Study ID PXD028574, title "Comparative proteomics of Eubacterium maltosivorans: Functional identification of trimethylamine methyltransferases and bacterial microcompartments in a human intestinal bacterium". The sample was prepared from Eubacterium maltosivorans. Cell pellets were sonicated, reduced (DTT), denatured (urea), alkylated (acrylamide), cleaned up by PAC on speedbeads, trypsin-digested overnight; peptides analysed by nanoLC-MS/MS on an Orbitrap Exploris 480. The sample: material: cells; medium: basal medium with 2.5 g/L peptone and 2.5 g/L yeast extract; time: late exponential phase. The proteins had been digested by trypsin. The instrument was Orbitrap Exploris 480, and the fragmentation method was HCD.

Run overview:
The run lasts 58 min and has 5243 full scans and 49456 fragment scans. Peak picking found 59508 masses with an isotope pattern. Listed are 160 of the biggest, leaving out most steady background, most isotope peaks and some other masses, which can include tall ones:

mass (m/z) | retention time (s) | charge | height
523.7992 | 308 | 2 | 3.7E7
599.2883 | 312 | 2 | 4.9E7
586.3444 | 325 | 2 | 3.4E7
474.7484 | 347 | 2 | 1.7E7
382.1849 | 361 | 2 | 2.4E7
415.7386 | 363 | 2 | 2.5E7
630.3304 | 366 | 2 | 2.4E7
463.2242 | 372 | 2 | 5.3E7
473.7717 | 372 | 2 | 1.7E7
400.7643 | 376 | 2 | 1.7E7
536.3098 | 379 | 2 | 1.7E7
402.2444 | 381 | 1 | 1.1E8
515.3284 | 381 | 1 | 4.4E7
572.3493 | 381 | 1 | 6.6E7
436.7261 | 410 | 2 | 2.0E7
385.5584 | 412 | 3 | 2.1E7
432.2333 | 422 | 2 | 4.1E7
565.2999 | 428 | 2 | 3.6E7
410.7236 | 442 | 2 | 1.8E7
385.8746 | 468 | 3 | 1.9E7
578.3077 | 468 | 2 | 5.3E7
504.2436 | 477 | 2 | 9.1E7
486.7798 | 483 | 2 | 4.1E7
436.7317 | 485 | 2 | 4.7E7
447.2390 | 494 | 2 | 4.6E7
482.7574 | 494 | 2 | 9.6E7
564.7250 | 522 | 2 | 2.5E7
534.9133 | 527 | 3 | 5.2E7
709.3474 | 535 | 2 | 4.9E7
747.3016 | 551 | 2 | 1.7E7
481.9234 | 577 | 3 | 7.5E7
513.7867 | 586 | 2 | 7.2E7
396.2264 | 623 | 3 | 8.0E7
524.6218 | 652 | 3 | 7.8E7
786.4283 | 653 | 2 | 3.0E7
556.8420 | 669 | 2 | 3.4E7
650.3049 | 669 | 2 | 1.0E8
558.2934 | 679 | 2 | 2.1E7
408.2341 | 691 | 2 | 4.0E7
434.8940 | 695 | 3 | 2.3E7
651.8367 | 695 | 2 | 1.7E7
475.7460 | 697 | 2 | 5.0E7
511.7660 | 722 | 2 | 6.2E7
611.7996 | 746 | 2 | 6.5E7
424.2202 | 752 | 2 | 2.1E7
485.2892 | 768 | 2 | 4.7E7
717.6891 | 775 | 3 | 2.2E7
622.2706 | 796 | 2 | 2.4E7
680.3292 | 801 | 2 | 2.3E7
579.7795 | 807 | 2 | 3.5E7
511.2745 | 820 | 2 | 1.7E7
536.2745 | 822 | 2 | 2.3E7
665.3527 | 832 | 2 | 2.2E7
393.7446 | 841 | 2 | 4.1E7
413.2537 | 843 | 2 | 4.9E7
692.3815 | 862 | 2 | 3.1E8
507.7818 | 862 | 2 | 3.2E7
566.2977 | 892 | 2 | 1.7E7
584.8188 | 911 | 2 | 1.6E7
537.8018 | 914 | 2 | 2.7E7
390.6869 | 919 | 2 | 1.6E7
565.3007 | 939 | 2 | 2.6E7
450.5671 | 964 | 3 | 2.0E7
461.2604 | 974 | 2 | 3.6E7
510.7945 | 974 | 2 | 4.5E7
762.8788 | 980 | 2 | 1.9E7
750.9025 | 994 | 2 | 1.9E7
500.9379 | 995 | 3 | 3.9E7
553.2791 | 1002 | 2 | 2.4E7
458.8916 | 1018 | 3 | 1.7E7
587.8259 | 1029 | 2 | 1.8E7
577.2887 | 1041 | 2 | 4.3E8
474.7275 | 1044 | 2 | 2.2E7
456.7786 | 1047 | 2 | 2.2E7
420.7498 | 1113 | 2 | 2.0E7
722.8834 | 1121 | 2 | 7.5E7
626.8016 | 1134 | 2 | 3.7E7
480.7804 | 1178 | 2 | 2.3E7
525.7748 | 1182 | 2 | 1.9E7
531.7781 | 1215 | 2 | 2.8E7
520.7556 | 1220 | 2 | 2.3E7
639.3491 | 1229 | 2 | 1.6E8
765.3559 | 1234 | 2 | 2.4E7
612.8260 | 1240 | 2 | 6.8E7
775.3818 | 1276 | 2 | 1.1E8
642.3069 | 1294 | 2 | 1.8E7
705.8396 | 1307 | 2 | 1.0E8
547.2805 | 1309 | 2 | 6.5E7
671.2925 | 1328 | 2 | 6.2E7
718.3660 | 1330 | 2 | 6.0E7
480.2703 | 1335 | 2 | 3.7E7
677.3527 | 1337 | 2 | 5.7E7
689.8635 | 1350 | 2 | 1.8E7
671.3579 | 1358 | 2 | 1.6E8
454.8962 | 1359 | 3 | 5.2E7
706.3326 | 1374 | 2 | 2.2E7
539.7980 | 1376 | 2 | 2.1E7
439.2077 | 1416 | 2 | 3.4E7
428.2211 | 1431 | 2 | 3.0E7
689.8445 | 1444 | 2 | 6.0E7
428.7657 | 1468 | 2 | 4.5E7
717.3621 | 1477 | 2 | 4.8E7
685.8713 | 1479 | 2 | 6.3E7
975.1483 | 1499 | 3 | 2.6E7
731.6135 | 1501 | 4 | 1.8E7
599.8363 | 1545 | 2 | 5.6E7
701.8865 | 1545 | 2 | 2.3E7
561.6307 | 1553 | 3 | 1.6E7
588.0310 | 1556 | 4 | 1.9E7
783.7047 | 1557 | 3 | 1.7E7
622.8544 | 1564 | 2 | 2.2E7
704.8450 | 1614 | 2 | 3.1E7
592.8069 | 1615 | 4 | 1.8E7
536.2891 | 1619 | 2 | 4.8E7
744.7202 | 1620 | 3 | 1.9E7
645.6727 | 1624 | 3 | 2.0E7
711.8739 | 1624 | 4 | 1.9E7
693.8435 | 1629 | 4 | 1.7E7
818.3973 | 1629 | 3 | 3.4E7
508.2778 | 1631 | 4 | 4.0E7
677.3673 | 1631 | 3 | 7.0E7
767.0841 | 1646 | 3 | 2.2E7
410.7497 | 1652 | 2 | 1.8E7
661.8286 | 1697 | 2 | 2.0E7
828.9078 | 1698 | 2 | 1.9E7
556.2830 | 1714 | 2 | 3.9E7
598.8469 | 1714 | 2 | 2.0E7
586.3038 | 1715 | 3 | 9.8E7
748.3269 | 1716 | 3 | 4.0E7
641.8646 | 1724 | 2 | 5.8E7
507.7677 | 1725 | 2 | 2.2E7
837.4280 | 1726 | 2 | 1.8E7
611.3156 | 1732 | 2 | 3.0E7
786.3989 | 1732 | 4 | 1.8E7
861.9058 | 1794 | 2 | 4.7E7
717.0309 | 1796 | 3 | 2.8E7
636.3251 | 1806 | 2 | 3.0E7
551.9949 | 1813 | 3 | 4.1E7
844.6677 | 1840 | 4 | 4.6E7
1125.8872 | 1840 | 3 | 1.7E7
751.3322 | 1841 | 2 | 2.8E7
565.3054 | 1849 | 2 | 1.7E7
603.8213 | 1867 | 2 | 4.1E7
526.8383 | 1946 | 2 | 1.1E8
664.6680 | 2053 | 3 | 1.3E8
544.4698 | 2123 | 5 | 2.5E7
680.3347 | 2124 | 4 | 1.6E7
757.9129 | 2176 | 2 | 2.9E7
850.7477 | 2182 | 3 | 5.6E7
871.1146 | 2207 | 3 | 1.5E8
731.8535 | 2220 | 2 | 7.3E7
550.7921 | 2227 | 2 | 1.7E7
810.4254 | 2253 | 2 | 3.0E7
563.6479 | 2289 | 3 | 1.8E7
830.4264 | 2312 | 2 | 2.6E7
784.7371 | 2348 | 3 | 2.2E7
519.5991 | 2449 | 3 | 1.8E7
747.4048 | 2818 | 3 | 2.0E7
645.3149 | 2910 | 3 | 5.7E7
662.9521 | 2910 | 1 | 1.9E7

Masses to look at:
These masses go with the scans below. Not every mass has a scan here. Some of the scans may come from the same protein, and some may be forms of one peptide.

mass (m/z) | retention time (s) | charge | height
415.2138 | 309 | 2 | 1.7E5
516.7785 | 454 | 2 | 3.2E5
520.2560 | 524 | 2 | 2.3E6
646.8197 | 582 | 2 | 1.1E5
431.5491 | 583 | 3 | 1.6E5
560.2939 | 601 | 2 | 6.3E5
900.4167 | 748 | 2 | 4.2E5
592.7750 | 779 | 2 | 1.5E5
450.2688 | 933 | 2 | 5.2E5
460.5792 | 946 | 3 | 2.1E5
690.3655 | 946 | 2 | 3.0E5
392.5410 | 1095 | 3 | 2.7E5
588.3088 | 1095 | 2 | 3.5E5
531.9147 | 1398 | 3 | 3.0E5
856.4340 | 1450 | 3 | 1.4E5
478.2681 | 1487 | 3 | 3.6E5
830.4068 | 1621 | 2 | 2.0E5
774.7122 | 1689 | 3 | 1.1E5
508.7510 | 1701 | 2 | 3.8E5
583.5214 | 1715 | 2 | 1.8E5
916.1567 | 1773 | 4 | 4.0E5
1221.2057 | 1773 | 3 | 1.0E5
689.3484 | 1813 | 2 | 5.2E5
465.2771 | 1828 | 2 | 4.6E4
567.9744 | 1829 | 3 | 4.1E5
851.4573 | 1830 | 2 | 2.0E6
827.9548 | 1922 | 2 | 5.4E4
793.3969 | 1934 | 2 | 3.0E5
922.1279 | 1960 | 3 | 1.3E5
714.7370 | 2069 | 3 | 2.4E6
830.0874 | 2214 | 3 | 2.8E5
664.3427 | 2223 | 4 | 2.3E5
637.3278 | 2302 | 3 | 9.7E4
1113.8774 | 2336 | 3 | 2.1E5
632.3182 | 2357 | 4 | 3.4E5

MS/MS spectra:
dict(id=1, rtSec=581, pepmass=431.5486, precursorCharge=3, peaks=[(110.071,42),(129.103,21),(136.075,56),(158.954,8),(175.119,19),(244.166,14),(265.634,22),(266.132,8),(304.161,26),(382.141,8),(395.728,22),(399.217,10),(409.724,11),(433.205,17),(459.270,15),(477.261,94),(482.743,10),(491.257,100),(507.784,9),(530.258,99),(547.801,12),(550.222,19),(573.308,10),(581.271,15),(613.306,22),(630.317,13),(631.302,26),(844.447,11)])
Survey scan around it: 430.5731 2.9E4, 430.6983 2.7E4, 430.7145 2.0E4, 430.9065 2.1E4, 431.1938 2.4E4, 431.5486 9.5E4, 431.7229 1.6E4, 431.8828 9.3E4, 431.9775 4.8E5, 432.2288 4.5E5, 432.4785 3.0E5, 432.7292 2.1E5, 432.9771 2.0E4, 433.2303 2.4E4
Ions assigned: 175.119: y1, 459.270: y5, 573.308: y6, 382.141: b3, 550.222: b5, 613.306: y7-NH3, 399.217: y9-NH3²⁺, 110.071: immonium H
Top hit: EHDPALGNGGLGR
How sure: fairly high
Source protein: Alpha-1,4 glucan phosphorylase (CPZ25_008415, A0A4P9C7E7)
Probable second peptide in the scan: YKRPPMAHLTPEER, 4+, precursor 431.98. Ions: 304.161: y2, 433.205: y3, 530.258: y4, 631.302: y5, 844.447: b7

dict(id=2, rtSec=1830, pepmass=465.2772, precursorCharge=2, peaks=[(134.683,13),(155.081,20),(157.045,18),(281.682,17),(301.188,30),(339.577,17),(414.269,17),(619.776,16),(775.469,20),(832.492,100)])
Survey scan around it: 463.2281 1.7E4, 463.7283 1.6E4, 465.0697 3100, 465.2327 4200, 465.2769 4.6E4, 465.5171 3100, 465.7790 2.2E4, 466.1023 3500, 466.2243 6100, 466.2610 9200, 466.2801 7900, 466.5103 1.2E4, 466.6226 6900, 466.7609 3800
Ions assigned: 301.188: y3, 414.269: y4, 775.469: y7, 832.492: y8, 155.081: b2
Top hit: PGFTIIGPK
How sure: high
Source protein: Phosphate propanoyltransferase (CPZ25_020025, A0A4P9CCT2)

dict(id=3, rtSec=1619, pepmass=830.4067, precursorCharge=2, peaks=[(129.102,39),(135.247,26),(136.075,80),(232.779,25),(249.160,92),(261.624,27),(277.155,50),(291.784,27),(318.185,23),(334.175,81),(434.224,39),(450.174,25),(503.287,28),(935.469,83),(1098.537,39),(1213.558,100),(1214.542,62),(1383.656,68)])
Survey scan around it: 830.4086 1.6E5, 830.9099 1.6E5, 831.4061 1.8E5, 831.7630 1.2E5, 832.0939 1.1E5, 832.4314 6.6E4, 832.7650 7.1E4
Ions assigned: 434.224: y4, 935.469: y9, 1098.537: y10, 1213.558: y11, 1383.656: y13, 277.155: b2, 334.175: b3, 129.102: y1-H2O, 249.160: a2, 136.075: immonium Y
Top hit: LYGIDYSEVSVEASK
How sure: fairly high
Source protein: UPF0291 protein CPZ25_005440 (CPZ25_005440, A0A4P9C5Z3)

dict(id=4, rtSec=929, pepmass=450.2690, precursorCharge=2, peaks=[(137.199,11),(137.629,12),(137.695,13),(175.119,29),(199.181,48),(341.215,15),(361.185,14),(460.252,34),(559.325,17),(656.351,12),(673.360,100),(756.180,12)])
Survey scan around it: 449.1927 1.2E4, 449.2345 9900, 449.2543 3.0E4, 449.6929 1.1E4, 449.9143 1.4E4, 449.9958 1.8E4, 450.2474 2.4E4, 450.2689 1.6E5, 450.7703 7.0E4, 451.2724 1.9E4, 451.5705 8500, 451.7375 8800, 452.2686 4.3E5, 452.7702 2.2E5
Ions assigned: 175.119: y1, 361.185: y3, 460.252: y4, 559.325: y5, 673.360: y6, 341.215: b3, 199.181: a2
Top hit: LINVVADR
How sure: high
Source protein: Alpha-1,4 glucan phosphorylase (CPZ25_008415, A0A4P9C7E7)

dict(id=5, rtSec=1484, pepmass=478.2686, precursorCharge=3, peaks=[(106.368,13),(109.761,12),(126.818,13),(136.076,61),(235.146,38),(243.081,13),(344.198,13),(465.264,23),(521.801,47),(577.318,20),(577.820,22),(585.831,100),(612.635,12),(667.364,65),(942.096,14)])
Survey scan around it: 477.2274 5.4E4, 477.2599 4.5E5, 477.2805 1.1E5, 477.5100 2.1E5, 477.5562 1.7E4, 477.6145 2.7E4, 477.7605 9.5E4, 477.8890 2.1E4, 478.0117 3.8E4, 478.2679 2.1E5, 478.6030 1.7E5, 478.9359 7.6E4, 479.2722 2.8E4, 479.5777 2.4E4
Ions assigned: 344.198: y5²⁺, 465.264: y7²⁺, 521.801: y8²⁺, 585.831: y9²⁺, 667.364: y10²⁺, 577.318: y9-NH3²⁺, 235.146: a2, 136.076: immonium Y, 577.820: y9-NH3²⁺ iso1
Top hit: VYQIIEEINRR
How sure: high
Source protein: Alpha-1,4 glucan phosphorylase (CPZ25_008415, A0A4P9C7E7)

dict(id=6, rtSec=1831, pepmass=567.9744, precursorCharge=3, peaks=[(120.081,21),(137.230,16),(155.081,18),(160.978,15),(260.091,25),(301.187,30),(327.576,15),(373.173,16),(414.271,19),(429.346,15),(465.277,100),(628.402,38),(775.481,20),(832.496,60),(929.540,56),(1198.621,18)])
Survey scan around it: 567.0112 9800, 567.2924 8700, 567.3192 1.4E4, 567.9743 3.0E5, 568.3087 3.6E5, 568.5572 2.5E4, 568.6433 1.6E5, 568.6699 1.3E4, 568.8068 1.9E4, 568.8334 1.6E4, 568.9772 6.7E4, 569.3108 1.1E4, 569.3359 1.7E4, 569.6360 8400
Relative to scan 2, the neutral mass is about 772.36 Da heavier. The two peak together, so the shorter may have broken off the longer in the ion source. Shared peaks include that scan's y3, y4, y7 and y8.
Ions assigned: 301.187: y3, 414.271: y4, 628.402: y6, 775.481: y7, 832.496: y8, 929.540: y9, 465.277: y9²⁺, 373.173: b4, 155.081: internal PG, 120.081: immonium F
Top hit: LSGDLEGTPGFTIIGPK
How sure: fairly high
Source protein: Phosphate propanoyltransferase (CPZ25_020025, A0A4P9CCT2)

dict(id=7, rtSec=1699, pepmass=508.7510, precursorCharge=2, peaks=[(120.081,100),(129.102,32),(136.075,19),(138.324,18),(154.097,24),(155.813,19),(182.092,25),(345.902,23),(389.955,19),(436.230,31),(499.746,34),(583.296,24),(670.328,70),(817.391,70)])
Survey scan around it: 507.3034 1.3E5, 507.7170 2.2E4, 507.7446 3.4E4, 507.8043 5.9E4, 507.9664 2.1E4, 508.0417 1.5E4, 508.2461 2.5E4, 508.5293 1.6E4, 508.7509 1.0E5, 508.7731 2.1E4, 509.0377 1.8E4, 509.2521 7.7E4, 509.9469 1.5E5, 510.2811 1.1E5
Ions assigned: 436.230: y3, 583.296: y4, 670.328: y5, 817.391: y6, 182.092: b2-H2O, 499.746: prec-H2O²⁺, 120.081: immonium F
Top hit: QAFSFFNR
How sure: high
Source protein: Formylmethanofuran dehydrogenase (CPZ25_003720, A0A4P9C788)

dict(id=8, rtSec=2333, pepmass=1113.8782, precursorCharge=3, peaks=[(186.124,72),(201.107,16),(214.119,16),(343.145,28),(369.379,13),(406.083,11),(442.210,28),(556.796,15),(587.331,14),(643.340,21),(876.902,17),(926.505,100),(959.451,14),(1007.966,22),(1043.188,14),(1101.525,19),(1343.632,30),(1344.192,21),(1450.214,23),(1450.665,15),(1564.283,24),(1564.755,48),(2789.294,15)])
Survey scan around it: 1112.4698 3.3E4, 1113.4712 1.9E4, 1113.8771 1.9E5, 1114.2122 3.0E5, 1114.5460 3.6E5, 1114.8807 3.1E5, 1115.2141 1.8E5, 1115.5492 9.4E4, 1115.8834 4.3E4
Ions assigned: 587.331: y6, 926.505: y9, 556.796: y10²⁺, 214.119: b2, 442.210: b4, 186.124: a2, 343.145: internal PMN
Top hit: NVPMNVGGGPLYGHSALGEDYVWPELAVNGAR
How sure: low
Source protein: Uncharacterized protein (CPZ25_000625, A0A4P9C3F6), if the peptide is right

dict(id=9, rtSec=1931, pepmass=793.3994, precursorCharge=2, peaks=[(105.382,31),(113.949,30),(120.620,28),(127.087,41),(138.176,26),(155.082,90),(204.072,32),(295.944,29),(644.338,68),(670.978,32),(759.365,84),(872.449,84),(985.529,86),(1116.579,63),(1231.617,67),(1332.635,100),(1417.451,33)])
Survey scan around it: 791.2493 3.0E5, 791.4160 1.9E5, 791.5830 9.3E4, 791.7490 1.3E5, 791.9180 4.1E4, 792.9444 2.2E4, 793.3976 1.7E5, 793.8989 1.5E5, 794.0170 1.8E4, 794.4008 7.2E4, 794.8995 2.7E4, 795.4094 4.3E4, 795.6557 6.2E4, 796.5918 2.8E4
Ions assigned: 644.338: y6, 759.365: y7, 872.449: y8, 985.529: y9, 1116.579: y10, 1231.617: y11, 1332.635: y12, 155.082: b2, 127.087: a2
Top hit: GPVTDMLIDATEPAR
How sure: high
Source protein: Uncharacterized protein (CPZ25_000625, A0A4P9C3F6)

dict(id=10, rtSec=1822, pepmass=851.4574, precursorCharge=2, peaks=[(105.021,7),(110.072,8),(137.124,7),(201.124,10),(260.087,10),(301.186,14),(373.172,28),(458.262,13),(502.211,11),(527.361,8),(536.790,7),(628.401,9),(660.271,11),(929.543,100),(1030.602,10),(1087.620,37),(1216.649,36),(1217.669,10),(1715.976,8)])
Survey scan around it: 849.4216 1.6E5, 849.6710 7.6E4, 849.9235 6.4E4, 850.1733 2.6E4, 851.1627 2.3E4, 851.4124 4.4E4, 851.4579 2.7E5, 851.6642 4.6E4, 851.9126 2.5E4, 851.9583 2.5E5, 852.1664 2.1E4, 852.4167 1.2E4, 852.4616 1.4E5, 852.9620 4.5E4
The same neutral mass as scan 6, at another charge and at about the same time. Recurring here: scan 6's b4, y3, y6 and y9.
Ions assigned: 301.186: y3, 527.361: y5, 628.401: y6, 929.543: y9, 1030.602: y10, 1087.620: y11, 1216.649: y12, 201.124: b2, 373.172: b4, 260.087: internal SGD
Top hit: LSGDLEGTPGFTIIGPK
How sure: high
Source protein: Phosphate propanoyltransferase (CPZ25_020025, A0A4P9CCT2)

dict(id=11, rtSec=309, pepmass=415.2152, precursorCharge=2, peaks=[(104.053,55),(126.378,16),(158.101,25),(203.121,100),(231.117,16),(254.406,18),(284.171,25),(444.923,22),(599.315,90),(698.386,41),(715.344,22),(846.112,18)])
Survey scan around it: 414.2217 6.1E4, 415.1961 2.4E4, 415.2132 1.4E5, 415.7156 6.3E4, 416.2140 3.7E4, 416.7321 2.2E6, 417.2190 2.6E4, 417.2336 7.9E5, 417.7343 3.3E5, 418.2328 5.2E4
Ions assigned: 284.171: y2, 599.315: y5, 698.386: y6, 231.117: b2, 203.121: a2, 104.053: immonium M
Top hit: MVDVTHK
How sure: fairly high
Source protein: Cyclic pyranopterin monophosphate synthase (moaC, A0A4P9C3R7)

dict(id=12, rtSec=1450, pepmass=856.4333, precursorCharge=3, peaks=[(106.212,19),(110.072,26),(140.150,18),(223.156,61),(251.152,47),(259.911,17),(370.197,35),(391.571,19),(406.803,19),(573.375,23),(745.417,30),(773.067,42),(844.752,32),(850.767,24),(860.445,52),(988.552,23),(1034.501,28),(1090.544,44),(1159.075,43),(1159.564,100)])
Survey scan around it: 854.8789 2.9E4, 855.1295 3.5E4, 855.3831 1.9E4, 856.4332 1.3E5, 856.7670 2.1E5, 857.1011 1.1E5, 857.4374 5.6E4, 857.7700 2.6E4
Ions assigned: 573.375: y5, 745.417: y7, 860.445: y8, 988.552: y9, 1090.544: y20²⁺, 1159.075: y21²⁺, 251.152: b2, 370.197: b3-H2O, 223.156: a2, 850.767: prec-NH3³⁺, 110.072: immonium H
Top hit: HIHLSTEEGANYNLKDGDIVSVR
How sure: fairly high
Source protein: Phosphate propanoyltransferase (CPZ25_020025, A0A4P9CCT2)

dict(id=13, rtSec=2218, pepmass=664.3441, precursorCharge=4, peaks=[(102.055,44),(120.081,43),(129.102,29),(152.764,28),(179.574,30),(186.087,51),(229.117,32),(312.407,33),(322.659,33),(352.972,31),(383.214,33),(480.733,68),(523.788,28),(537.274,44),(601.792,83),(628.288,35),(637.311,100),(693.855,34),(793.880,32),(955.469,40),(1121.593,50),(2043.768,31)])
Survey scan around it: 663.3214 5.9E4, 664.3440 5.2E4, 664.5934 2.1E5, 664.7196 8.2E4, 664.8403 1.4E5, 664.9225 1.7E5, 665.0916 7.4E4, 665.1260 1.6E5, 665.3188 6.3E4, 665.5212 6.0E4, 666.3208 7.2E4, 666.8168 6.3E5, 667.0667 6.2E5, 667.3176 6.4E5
Ions assigned: 1121.593: y10, 480.733: b8²⁺, 537.274: b9²⁺, 601.792: b10²⁺, 637.311: b11²⁺, 693.855: b12²⁺, 129.102: y1-H2O, 523.788: y9-H2O²⁺, 229.117: internal DL, 102.055: immonium E, 120.081: immonium F
Top hit: HIHLSQEDLEALFGEGYELTPKK
How sure: fairly high
Source protein: Phosphate propanoyltransferase (CPZ25_020025, A0A4P9CCT2)

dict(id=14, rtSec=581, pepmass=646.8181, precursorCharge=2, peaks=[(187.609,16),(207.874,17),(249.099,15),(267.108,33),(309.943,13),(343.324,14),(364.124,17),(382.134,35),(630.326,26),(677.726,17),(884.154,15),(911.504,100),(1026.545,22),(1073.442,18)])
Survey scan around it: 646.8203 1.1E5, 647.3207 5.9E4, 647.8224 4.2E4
Ions assigned: 630.326: y7, 911.504: y10, 1026.545: y11, 267.108: b2, 382.134: b3, 249.099: b2-H2O, 364.124: b3-H2O
Top hit: EHDPALGNGGLGR
How sure: fairly high
Source protein: Alpha-1,4 glucan phosphorylase (CPZ25_008415, A0A4P9C7E7)

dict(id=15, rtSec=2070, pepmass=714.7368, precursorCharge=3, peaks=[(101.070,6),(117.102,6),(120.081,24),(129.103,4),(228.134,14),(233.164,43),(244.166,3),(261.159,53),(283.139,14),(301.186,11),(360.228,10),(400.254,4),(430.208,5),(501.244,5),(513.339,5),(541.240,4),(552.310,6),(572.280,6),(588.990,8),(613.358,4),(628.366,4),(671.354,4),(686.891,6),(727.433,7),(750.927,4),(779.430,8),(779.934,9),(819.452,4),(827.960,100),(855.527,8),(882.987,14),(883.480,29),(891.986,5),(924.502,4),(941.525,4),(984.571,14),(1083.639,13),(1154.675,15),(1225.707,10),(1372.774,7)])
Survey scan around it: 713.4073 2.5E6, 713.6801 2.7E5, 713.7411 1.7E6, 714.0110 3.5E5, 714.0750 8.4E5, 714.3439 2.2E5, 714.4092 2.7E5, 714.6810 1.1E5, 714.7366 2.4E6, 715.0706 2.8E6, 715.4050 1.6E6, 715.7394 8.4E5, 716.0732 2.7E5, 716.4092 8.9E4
Ions assigned: 244.166: y2, 301.186: y3, 400.254: y4, 513.339: y5, 628.366: y6, 727.433: y7, 855.527: y8, 984.571: y9, 1083.639: y10, 1154.675: y11, 1225.707: y12, 613.358: y12²⁺, 1372.774: y13, 686.891: y13²⁺, 750.927: y14²⁺, 779.430: y15²⁺, 827.960: y16²⁺, 891.986: y17²⁺, 941.525: y18²⁺, 261.159: b2, 360.228: b3, 129.103: y1-H2O, 819.452: y16-NH3²⁺, 882.987: y17-H2O²⁺, 883.480: y17-NH3²⁺, 233.164: a2, 228.134: internal VQ, 283.139: internal QPG, 430.208: internal PGQF, 501.244: internal PGQFA, 572.280: internal PGQFAA, 101.070: immonium Q, 120.081: immonium F, 779.934: y15²⁺ iso1
Top hit: FLVQPGQFAAVEKVDIVGPK
How sure: high
Source protein: Phosphate propanoyltransferase (CPZ25_020025, A0A4P9CCT2)

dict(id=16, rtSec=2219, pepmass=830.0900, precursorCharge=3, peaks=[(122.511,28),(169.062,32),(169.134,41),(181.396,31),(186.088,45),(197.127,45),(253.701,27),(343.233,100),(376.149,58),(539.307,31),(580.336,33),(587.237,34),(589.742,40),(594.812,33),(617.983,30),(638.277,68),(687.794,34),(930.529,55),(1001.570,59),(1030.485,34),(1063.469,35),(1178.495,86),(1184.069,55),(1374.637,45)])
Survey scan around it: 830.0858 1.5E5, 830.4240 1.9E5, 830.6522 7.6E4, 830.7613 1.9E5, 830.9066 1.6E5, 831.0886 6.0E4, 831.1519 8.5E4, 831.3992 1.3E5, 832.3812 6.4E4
Ions assigned: 343.233: y3, 930.529: y8, 1001.570: y9, 1063.469: b8, 1178.495: b9, 638.277: b10²⁺, 169.134: internal PV-CO, 197.127: internal PV, 376.149: internal YDP
Top hit: MQFIHENYDPVLAVPYDIPVK
How sure: fairly high
Source protein: Alpha-1,4 glucan phosphorylase (CPZ25_008415, A0A4P9C7E7)

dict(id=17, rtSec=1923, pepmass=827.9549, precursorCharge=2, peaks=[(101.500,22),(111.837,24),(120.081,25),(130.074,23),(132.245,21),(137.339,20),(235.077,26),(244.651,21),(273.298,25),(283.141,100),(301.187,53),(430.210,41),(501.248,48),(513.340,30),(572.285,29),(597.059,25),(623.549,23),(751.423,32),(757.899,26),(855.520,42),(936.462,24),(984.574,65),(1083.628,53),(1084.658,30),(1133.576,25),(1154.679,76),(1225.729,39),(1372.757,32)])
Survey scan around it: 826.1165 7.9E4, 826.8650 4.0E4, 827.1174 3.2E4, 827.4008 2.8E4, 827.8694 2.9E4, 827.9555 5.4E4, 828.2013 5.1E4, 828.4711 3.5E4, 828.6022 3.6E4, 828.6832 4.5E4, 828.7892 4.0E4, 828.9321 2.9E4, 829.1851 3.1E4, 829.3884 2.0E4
Compared with scan 15, the neutral mass is about 487.29 Da lighter. The peaks in common include scan 15's y3, y5, y9, y11 and y12.
Ions assigned: 301.187: y3, 513.340: y5, 984.574: y9, 1154.679: y11, 1225.729: y12, 283.141: b3, 430.210: b4, 501.248: b5, 572.285: b6, 120.081: immonium F
Top hit: PGQFAAVEKVDIVGPK
How sure: fairly high
Source protein: Phosphate propanoyltransferase (CPZ25_020025, A0A4P9CCT2)

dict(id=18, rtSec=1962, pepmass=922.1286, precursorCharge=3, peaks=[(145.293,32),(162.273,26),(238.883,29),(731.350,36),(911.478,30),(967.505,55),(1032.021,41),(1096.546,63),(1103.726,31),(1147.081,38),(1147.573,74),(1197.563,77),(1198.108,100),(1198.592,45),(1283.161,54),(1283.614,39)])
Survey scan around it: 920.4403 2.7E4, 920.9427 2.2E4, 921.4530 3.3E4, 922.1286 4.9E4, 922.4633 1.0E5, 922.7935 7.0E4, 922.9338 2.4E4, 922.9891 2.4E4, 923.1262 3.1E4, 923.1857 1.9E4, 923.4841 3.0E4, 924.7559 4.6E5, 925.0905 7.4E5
Ions assigned: 967.505: y16²⁺, 1032.021: y17²⁺, 1096.546: y18²⁺, 1147.081: y19²⁺, 1147.573: y19²⁺ iso1
Top hit: AEGLTTEELEEQQSLRAEYLEAVR
How sure: low
Source protein: UPF0291 protein CPZ25_005440 (CPZ25_005440, A0A4P9C5Z3), if the peptide is right

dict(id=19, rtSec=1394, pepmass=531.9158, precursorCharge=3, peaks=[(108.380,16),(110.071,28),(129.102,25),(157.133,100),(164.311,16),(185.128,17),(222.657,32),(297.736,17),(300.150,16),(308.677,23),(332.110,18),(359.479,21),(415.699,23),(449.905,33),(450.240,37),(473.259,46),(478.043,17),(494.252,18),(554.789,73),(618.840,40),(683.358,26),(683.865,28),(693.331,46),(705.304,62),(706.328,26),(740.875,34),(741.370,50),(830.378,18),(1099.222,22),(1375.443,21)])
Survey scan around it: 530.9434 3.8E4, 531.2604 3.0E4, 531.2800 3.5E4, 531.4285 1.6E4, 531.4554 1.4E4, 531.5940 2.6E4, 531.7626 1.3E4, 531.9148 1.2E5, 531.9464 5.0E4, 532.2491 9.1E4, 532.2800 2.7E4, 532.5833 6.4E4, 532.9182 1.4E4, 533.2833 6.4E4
Ions assigned: 693.331: y6, 830.378: y7, 415.699: y7²⁺, 705.304: y12²⁺, 185.128: b2, 157.133: a2, 332.110: internal SDE, 110.071: immonium H
Top hit: AISDEFTHFNAEGR
How sure: low
Source protein: Cyclic pyranopterin monophosphate synthase (moaC, A0A4P9C3R7), if the peptide is right

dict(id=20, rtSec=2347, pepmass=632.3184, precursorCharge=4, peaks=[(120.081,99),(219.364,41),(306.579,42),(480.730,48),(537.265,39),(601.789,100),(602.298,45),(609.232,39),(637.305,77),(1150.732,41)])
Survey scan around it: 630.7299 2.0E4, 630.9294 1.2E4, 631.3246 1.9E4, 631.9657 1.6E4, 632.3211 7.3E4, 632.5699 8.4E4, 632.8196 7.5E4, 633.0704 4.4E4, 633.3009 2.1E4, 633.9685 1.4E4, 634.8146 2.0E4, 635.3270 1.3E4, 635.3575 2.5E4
Compared with scan 13, this peptide measures about 128.10 Da lighter. Shared peaks include scan 13's b8²⁺, b9²⁺, b10²⁺ and b11²⁺.
Ions assigned: 480.730: b8²⁺, 537.265: b9²⁺, 601.789: b10²⁺, 637.305: b11²⁺, 120.081: immonium F
Top hit: HIHLSQEDLEALFGEGYELTPK
How sure: low
Source protein: Phosphate propanoyltransferase (CPZ25_020025, A0A4P9CCT2), if the peptide is right

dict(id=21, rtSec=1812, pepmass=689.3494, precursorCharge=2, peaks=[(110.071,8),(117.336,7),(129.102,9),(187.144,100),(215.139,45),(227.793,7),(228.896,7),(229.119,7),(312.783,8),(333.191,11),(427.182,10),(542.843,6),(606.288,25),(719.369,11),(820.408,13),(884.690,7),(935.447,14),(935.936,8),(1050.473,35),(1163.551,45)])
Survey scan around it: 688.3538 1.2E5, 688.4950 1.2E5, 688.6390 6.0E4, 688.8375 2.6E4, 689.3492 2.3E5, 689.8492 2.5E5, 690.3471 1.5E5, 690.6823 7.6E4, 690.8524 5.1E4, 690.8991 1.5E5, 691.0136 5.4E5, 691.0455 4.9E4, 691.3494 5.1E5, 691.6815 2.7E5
Ions assigned: 333.191: y2, 606.288: y5, 719.369: y6, 820.408: y7, 935.447: y8, 1050.473: y9, 1163.551: y10, 215.139: b2, 129.102: y1-H2O, 187.144: a2, 229.119: internal LD
Top hit: TLLDDTIGTDWK
How sure: high
Source protein: Alpha-1,4 glucan phosphorylase (CPZ25_008415, A0A4P9C7E7)

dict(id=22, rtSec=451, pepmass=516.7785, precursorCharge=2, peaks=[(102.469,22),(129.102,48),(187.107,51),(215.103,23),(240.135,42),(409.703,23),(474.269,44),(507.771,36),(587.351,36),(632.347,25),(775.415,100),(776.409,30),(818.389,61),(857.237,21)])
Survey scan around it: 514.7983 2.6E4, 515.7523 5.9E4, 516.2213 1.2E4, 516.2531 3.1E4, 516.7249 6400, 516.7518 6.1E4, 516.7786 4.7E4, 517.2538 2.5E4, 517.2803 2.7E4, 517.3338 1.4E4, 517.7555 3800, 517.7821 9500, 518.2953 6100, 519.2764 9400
Ions assigned: 474.269: y4, 587.351: y5, 775.415: y7, 240.135: b2-H2O, 507.771: prec-H2O²⁺
Top hit: EKGMIVAER
How sure: fairly high
Source protein: Phosphate propanoyltransferase (CPZ25_020025, A0A4P9CCT2)

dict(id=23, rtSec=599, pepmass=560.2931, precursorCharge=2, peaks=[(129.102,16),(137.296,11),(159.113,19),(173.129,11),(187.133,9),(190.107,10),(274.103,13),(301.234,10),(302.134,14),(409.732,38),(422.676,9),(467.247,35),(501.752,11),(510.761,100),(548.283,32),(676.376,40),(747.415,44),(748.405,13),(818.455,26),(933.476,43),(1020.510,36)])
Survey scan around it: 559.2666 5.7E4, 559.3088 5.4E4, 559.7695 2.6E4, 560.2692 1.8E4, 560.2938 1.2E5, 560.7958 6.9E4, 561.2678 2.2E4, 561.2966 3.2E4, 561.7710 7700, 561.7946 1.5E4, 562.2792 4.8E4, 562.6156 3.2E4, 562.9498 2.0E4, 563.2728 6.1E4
Ions assigned: 548.283: y4, 676.376: y5, 747.415: y6, 818.455: y7, 409.732: y7²⁺, 933.476: y8, 467.247: y8²⁺, 1020.510: y9, 510.761: y9²⁺, 302.134: b3, 501.752: y9-H2O²⁺, 159.113: a2, 274.103: internal SDA
Top hit: VSDAAKEMLR
How sure: high
Source protein: Formylmethanofuran dehydrogenase (CPZ25_003720, A0A4P9C788)

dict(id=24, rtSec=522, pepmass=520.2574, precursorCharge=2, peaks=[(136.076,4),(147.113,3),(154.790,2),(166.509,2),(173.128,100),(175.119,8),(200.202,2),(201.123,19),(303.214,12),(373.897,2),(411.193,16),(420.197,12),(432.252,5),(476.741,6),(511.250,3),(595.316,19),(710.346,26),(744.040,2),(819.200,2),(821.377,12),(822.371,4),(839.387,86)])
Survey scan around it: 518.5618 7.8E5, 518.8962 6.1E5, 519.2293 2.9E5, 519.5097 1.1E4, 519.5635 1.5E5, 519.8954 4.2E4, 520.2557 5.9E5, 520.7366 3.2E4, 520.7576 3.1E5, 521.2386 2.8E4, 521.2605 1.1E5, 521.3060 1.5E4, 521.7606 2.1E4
Ions assigned: 175.119: y1, 303.214: y2, 432.252: y3, 595.316: y4, 710.346: y5, 839.387: y6, 420.197: y6²⁺, 476.741: y7²⁺, 201.123: b2, 821.377: y6-H2O, 822.371: y6-NH3, 411.193: y6-H2O²⁺, 173.128: a2, 511.250: prec-H2O²⁺, 136.076: immonium Y
Top hit: SIEDYEKR
How sure: high
Source protein: Alpha-1,4 glucan phosphorylase (CPZ25_008415, A0A4P9C7E7)

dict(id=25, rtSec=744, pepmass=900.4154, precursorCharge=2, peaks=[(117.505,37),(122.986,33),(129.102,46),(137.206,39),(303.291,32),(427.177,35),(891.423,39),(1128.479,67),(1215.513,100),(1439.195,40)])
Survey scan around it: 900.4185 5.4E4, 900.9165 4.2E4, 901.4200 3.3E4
Ions assigned: 1128.479: y10, 1215.513: y11, 891.423: prec-H2O²⁺
Top hit: KVEEVSGEDFSESTTR
How sure: low
Source protein: Alpha-1,4 glucan phosphorylase (CPZ25_008415, A0A4P9C7E7), if the peptide is right

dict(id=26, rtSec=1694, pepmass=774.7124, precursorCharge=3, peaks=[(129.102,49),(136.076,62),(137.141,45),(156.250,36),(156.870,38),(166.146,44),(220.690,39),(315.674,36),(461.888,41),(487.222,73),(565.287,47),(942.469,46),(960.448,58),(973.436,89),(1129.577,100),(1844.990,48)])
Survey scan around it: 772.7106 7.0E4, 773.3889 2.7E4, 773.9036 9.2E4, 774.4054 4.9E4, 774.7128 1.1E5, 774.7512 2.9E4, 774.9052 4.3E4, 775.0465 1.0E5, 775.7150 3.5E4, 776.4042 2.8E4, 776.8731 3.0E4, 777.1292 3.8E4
Ions assigned: 973.436: y9, 487.222: y9²⁺, 960.448: b9, 129.102: y1-H2O, 942.469: b9-H2O, 136.076: immonium Y
Top hit: KSEAESISQILYPSDHGFEGK
How sure: low
Source protein: Alpha-1,4 glucan phosphorylase (CPZ25_008415, A0A4P9C7E7), if the peptide is right

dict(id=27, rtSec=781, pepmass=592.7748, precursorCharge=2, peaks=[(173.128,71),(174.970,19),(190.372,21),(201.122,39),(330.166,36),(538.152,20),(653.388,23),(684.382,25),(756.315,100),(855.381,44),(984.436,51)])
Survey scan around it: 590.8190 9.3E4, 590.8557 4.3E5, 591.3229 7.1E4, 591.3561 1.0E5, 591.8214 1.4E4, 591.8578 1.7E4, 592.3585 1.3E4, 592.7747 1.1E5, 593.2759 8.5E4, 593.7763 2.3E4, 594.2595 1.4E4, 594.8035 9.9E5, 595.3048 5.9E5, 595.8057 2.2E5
Ions assigned: 756.315: y6, 855.381: y7, 984.436: y8, 201.122: b2, 330.166: b3, 173.128: a2
Top hit: SLEVYESDSR
How sure: fairly high
Source protein: Alpha-1,4 glucan phosphorylase (CPZ25_008415, A0A4P9C7E7)

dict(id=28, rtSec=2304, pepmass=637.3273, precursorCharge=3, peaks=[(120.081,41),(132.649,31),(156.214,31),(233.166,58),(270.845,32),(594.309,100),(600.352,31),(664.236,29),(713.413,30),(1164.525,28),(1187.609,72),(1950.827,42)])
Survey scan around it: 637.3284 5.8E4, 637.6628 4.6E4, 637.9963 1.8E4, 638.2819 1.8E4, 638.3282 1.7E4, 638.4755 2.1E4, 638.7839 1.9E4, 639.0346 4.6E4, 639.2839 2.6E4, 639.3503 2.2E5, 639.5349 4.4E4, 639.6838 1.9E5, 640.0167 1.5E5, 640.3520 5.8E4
Ions assigned: 600.352: y5, 1187.609: y10, 594.309: y10²⁺, 233.166: a2, 120.081: immonium F
Top hit: IFEFSVPDFDLPEKAR
How sure: low
Source protein: a variant or close relative of Formylmethanofuran dehydrogenase (CPZ25_003720, A0A4P9C788), if the peptide is right

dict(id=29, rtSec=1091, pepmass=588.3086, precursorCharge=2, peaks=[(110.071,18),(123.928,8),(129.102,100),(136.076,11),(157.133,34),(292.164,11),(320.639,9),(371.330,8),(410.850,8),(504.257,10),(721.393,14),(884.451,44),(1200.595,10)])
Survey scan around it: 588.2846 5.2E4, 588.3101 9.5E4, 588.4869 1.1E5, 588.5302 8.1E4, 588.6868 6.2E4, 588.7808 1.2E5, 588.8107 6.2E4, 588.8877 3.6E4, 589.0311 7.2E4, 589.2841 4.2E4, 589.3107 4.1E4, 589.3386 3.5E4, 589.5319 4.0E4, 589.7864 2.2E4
Ions assigned: 721.393: y6, 884.451: y7, 292.164: b2, 129.102: y1-H2O, 136.076: immonium Y
Top hit: YKYGLFEQK
How sure: fairly high
Source protein: Alpha-1,4 glucan phosphorylase (CPZ25_008415, A0A4P9C7E7)

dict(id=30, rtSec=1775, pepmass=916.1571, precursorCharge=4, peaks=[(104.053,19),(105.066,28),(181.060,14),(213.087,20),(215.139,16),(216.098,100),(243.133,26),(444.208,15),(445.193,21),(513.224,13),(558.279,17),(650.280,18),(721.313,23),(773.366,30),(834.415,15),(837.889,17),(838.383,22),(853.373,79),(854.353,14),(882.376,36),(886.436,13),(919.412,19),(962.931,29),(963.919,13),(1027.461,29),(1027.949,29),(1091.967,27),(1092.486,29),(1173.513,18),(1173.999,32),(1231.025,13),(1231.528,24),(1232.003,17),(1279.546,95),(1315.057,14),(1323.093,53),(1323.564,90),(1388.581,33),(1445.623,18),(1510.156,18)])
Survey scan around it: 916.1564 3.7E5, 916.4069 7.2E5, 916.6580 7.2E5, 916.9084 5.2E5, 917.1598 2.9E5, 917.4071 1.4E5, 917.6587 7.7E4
Ions assigned: 650.280: y5, 721.313: y6, 834.415: y7, 837.889: y14²⁺, 919.412: y15²⁺, 962.931: y16²⁺, 1027.461: y17²⁺, 1091.967: y18²⁺, 1173.513: y19²⁺, 1231.025: y20²⁺, 1279.546: y21²⁺, 853.373: y21³⁺, 882.376: y22³⁺, 1388.581: y23²⁺, 216.098: b2, 444.208: b4, 773.366: b7, 886.436: b8, 513.224: b5-H2O, 213.087: internal PD, 215.139: internal IE-CO, 243.133: internal IE, 445.193: internal DSIE, 104.053: immonium M, 1231.528: y20²⁺ iso1
Top hit: SQLDSIEIMSPDYEESYTEEDKTHIAEMNEK
How sure: high
Source protein: UPF0291 protein CPZ25_005440 (CPZ25_005440, A0A4P9C5Z3)

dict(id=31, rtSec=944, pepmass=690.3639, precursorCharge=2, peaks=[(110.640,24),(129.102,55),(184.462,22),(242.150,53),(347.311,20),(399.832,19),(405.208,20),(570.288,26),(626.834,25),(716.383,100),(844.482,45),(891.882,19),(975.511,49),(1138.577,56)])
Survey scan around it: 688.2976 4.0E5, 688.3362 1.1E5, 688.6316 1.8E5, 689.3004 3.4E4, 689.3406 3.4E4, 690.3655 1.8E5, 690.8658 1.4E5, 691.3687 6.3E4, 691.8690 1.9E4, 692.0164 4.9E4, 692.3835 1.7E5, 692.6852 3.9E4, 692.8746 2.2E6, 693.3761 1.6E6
Ions assigned: 716.383: y6, 844.482: y7, 975.511: y8, 1138.577: y9, 242.150: b3, 405.208: b4, 129.102: y1-H2O
Top hit: GAIYMKPETLEK
How sure: fairly high
Source protein: Cyclic pyranopterin monophosphate synthase (moaC, A0A4P9C3R7)

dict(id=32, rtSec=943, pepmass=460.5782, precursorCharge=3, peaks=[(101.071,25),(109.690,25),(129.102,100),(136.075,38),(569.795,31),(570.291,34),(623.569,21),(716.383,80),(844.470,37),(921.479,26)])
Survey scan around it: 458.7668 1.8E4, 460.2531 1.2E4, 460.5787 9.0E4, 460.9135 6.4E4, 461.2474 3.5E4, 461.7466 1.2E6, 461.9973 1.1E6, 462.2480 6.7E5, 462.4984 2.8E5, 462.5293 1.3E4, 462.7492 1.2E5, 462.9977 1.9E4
Ions assigned: 716.383: y6, 844.470: y7, 569.795: y9²⁺, 129.102: y1-H2O, 101.071: a2, 136.075: immonium Y, 570.291: y9²⁺ iso1
Top hit: GAIYMKPETLEK
How sure: fairly high
Source protein: Cyclic pyranopterin monophosphate synthase (moaC, A0A4P9C3R7)

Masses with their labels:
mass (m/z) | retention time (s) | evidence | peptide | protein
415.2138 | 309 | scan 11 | MVDVTHK | moaC
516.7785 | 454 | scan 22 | EKGMIVAER | Phosphate propanoyltransferase (A0A4P9CCT2)
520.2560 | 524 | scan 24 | SIEDYEKR | Alpha-1,4 glucan phosphorylase (A0A4P9C7E7)
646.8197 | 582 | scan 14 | EHDPALGNGGLGR | Alpha-1,4 glucan phosphorylase (A0A4P9C7E7)
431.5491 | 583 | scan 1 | EHDPALGNGGLGR | Alpha-1,4 glucan phosphorylase (A0A4P9C7E7)
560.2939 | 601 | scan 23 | VSDAAKEMLR | Formylmethanofuran dehydrogenase (A0A4P9C788)
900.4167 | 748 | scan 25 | KVEEVSGEDFSESTTR (uncertain) | Alpha-1,4 glucan phosphorylase (A0A4P9C7E7), if the peptide is right
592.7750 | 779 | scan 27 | SLEVYESDSR | Alpha-1,4 glucan phosphorylase (A0A4P9C7E7)
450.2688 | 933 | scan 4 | LINVVADR | Alpha-1,4 glucan phosphorylase (A0A4P9C7E7)
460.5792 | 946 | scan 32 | GAIYMKPETLEK | moaC
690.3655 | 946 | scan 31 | GAIYMKPETLEK | moaC
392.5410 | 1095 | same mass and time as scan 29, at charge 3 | YKYGLFEQK | Alpha-1,4 glucan phosphorylase (A0A4P9C7E7)
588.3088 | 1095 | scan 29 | YKYGLFEQK | Alpha-1,4 glucan phosphorylase (A0A4P9C7E7)
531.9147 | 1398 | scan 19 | AISDEFTHFNAEGR (uncertain) | moaC, if the peptide is right
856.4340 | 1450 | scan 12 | HIHLSTEEGANYNLKDGDIVSVR | Phosphate propanoyltransferase (A0A4P9CCT2)
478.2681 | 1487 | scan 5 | VYQIIEEINRR | Alpha-1,4 glucan phosphorylase (A0A4P9C7E7)
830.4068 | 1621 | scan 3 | LYGIDYSEVSVEASK | UPF0291 protein CPZ25_005440 (A0A4P9C5Z3)
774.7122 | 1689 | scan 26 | KSEAESISQILYPSDHGFEGK (uncertain) | Alpha-1,4 glucan phosphorylase (A0A4P9C7E7), if the peptide is right
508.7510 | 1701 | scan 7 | QAFSFFNR | Formylmethanofuran dehydrogenase (A0A4P9C788)
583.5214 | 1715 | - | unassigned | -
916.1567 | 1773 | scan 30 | SQLDSIEIMSPDYEESYTEEDKTHIAEMNEK | UPF0291 protein CPZ25_005440 (A0A4P9C5Z3)
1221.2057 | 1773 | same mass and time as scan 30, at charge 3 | SQLDSIEIMSPDYEESYTEEDKTHIAEMNEK | UPF0291 protein CPZ25_005440 (A0A4P9C5Z3)
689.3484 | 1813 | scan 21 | TLLDDTIGTDWK | Alpha-1,4 glucan phosphorylase (A0A4P9C7E7)
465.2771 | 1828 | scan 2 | PGFTIIGPK | Phosphate propanoyltransferase (A0A4P9CCT2)
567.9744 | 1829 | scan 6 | LSGDLEGTPGFTIIGPK | Phosphate propanoyltransferase (A0A4P9CCT2)
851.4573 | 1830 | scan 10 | LSGDLEGTPGFTIIGPK | Phosphate propanoyltransferase (A0A4P9CCT2)
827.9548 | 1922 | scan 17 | PGQFAAVEKVDIVGPK | Phosphate propanoyltransferase (A0A4P9CCT2)
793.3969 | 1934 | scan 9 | GPVTDMLIDATEPAR | Uncharacterized protein (A0A4P9C3F6)
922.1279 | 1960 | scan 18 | AEGLTTEELEEQQSLRAEYLEAVR (uncertain) | UPF0291 protein CPZ25_005440 (A0A4P9C5Z3), if the peptide is right
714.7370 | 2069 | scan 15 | FLVQPGQFAAVEKVDIVGPK | Phosphate propanoyltransferase (A0A4P9CCT2)
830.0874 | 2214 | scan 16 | MQFIHENYDPVLAVPYDIPVK | Alpha-1,4 glucan phosphorylase (A0A4P9C7E7)
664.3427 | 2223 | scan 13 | HIHLSQEDLEALFGEGYELTPKK | Phosphate propanoyltransferase (A0A4P9CCT2)
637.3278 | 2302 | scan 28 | IFEFSVPDFDLPEKAR (uncertain) | a variant or close relative of Formylmethanofuran dehydrogenase (A0A4P9C788), if the peptide is right
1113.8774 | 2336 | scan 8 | NVPMNVGGGPLYGHSALGEDYVWPELAVNGAR (uncertain) | Uncharacterized protein (A0A4P9C3F6), if the peptide is right
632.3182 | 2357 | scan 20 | HIHLSQEDLEALFGEGYELTPK (uncertain) | Phosphate propanoyltransferase (A0A4P9CCT2), if the peptide is right

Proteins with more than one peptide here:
- Scans 1, 4, 5, 14, 16, 21, 24, 27 and 29: 8 peptides of Alpha-1,4 glucan phosphorylase (CPZ25_008415, A0A4P9C7E7). These scans cover residues 117-129, 152-160, 206-226, 387-397, 486-497, 609-616, 716-725 and 803-810 of its 815 residues. Scans 25 and 26 may belong here too.
- Scans 2, 6, 10, 12, 13, 15, 17 and 22: 7 peptides of Phosphate propanoyltransferase (CPZ25_020025, A0A4P9CCT2). These scans cover residues 13-55, 92-108 and 114-145 of its 219 residues. Scan 20 may belong here too.
- Scans 3 and 30: 2 peptides of UPF0291 protein CPZ25_005440 (CPZ25_005440, A0A4P9C5Z3). These scans cover residues 47-77 and 160-174 of its 297 residues. Scan 18 may belong here too.
- Scans 7 and 23: 2 peptides of Formylmethanofuran dehydrogenase (CPZ25_003720, A0A4P9C788). These scans cover residues 26-35 and 79-86 of its 175 residues. Scan 28 may belong here too.
- Scans 11, 31 and 32: 2 peptides of Cyclic pyranopterin monophosphate synthase (moaC, A0A4P9C3R7). These scans cover residues 18-24 and 35-46 of its 164 residues. Scan 19 may belong here too.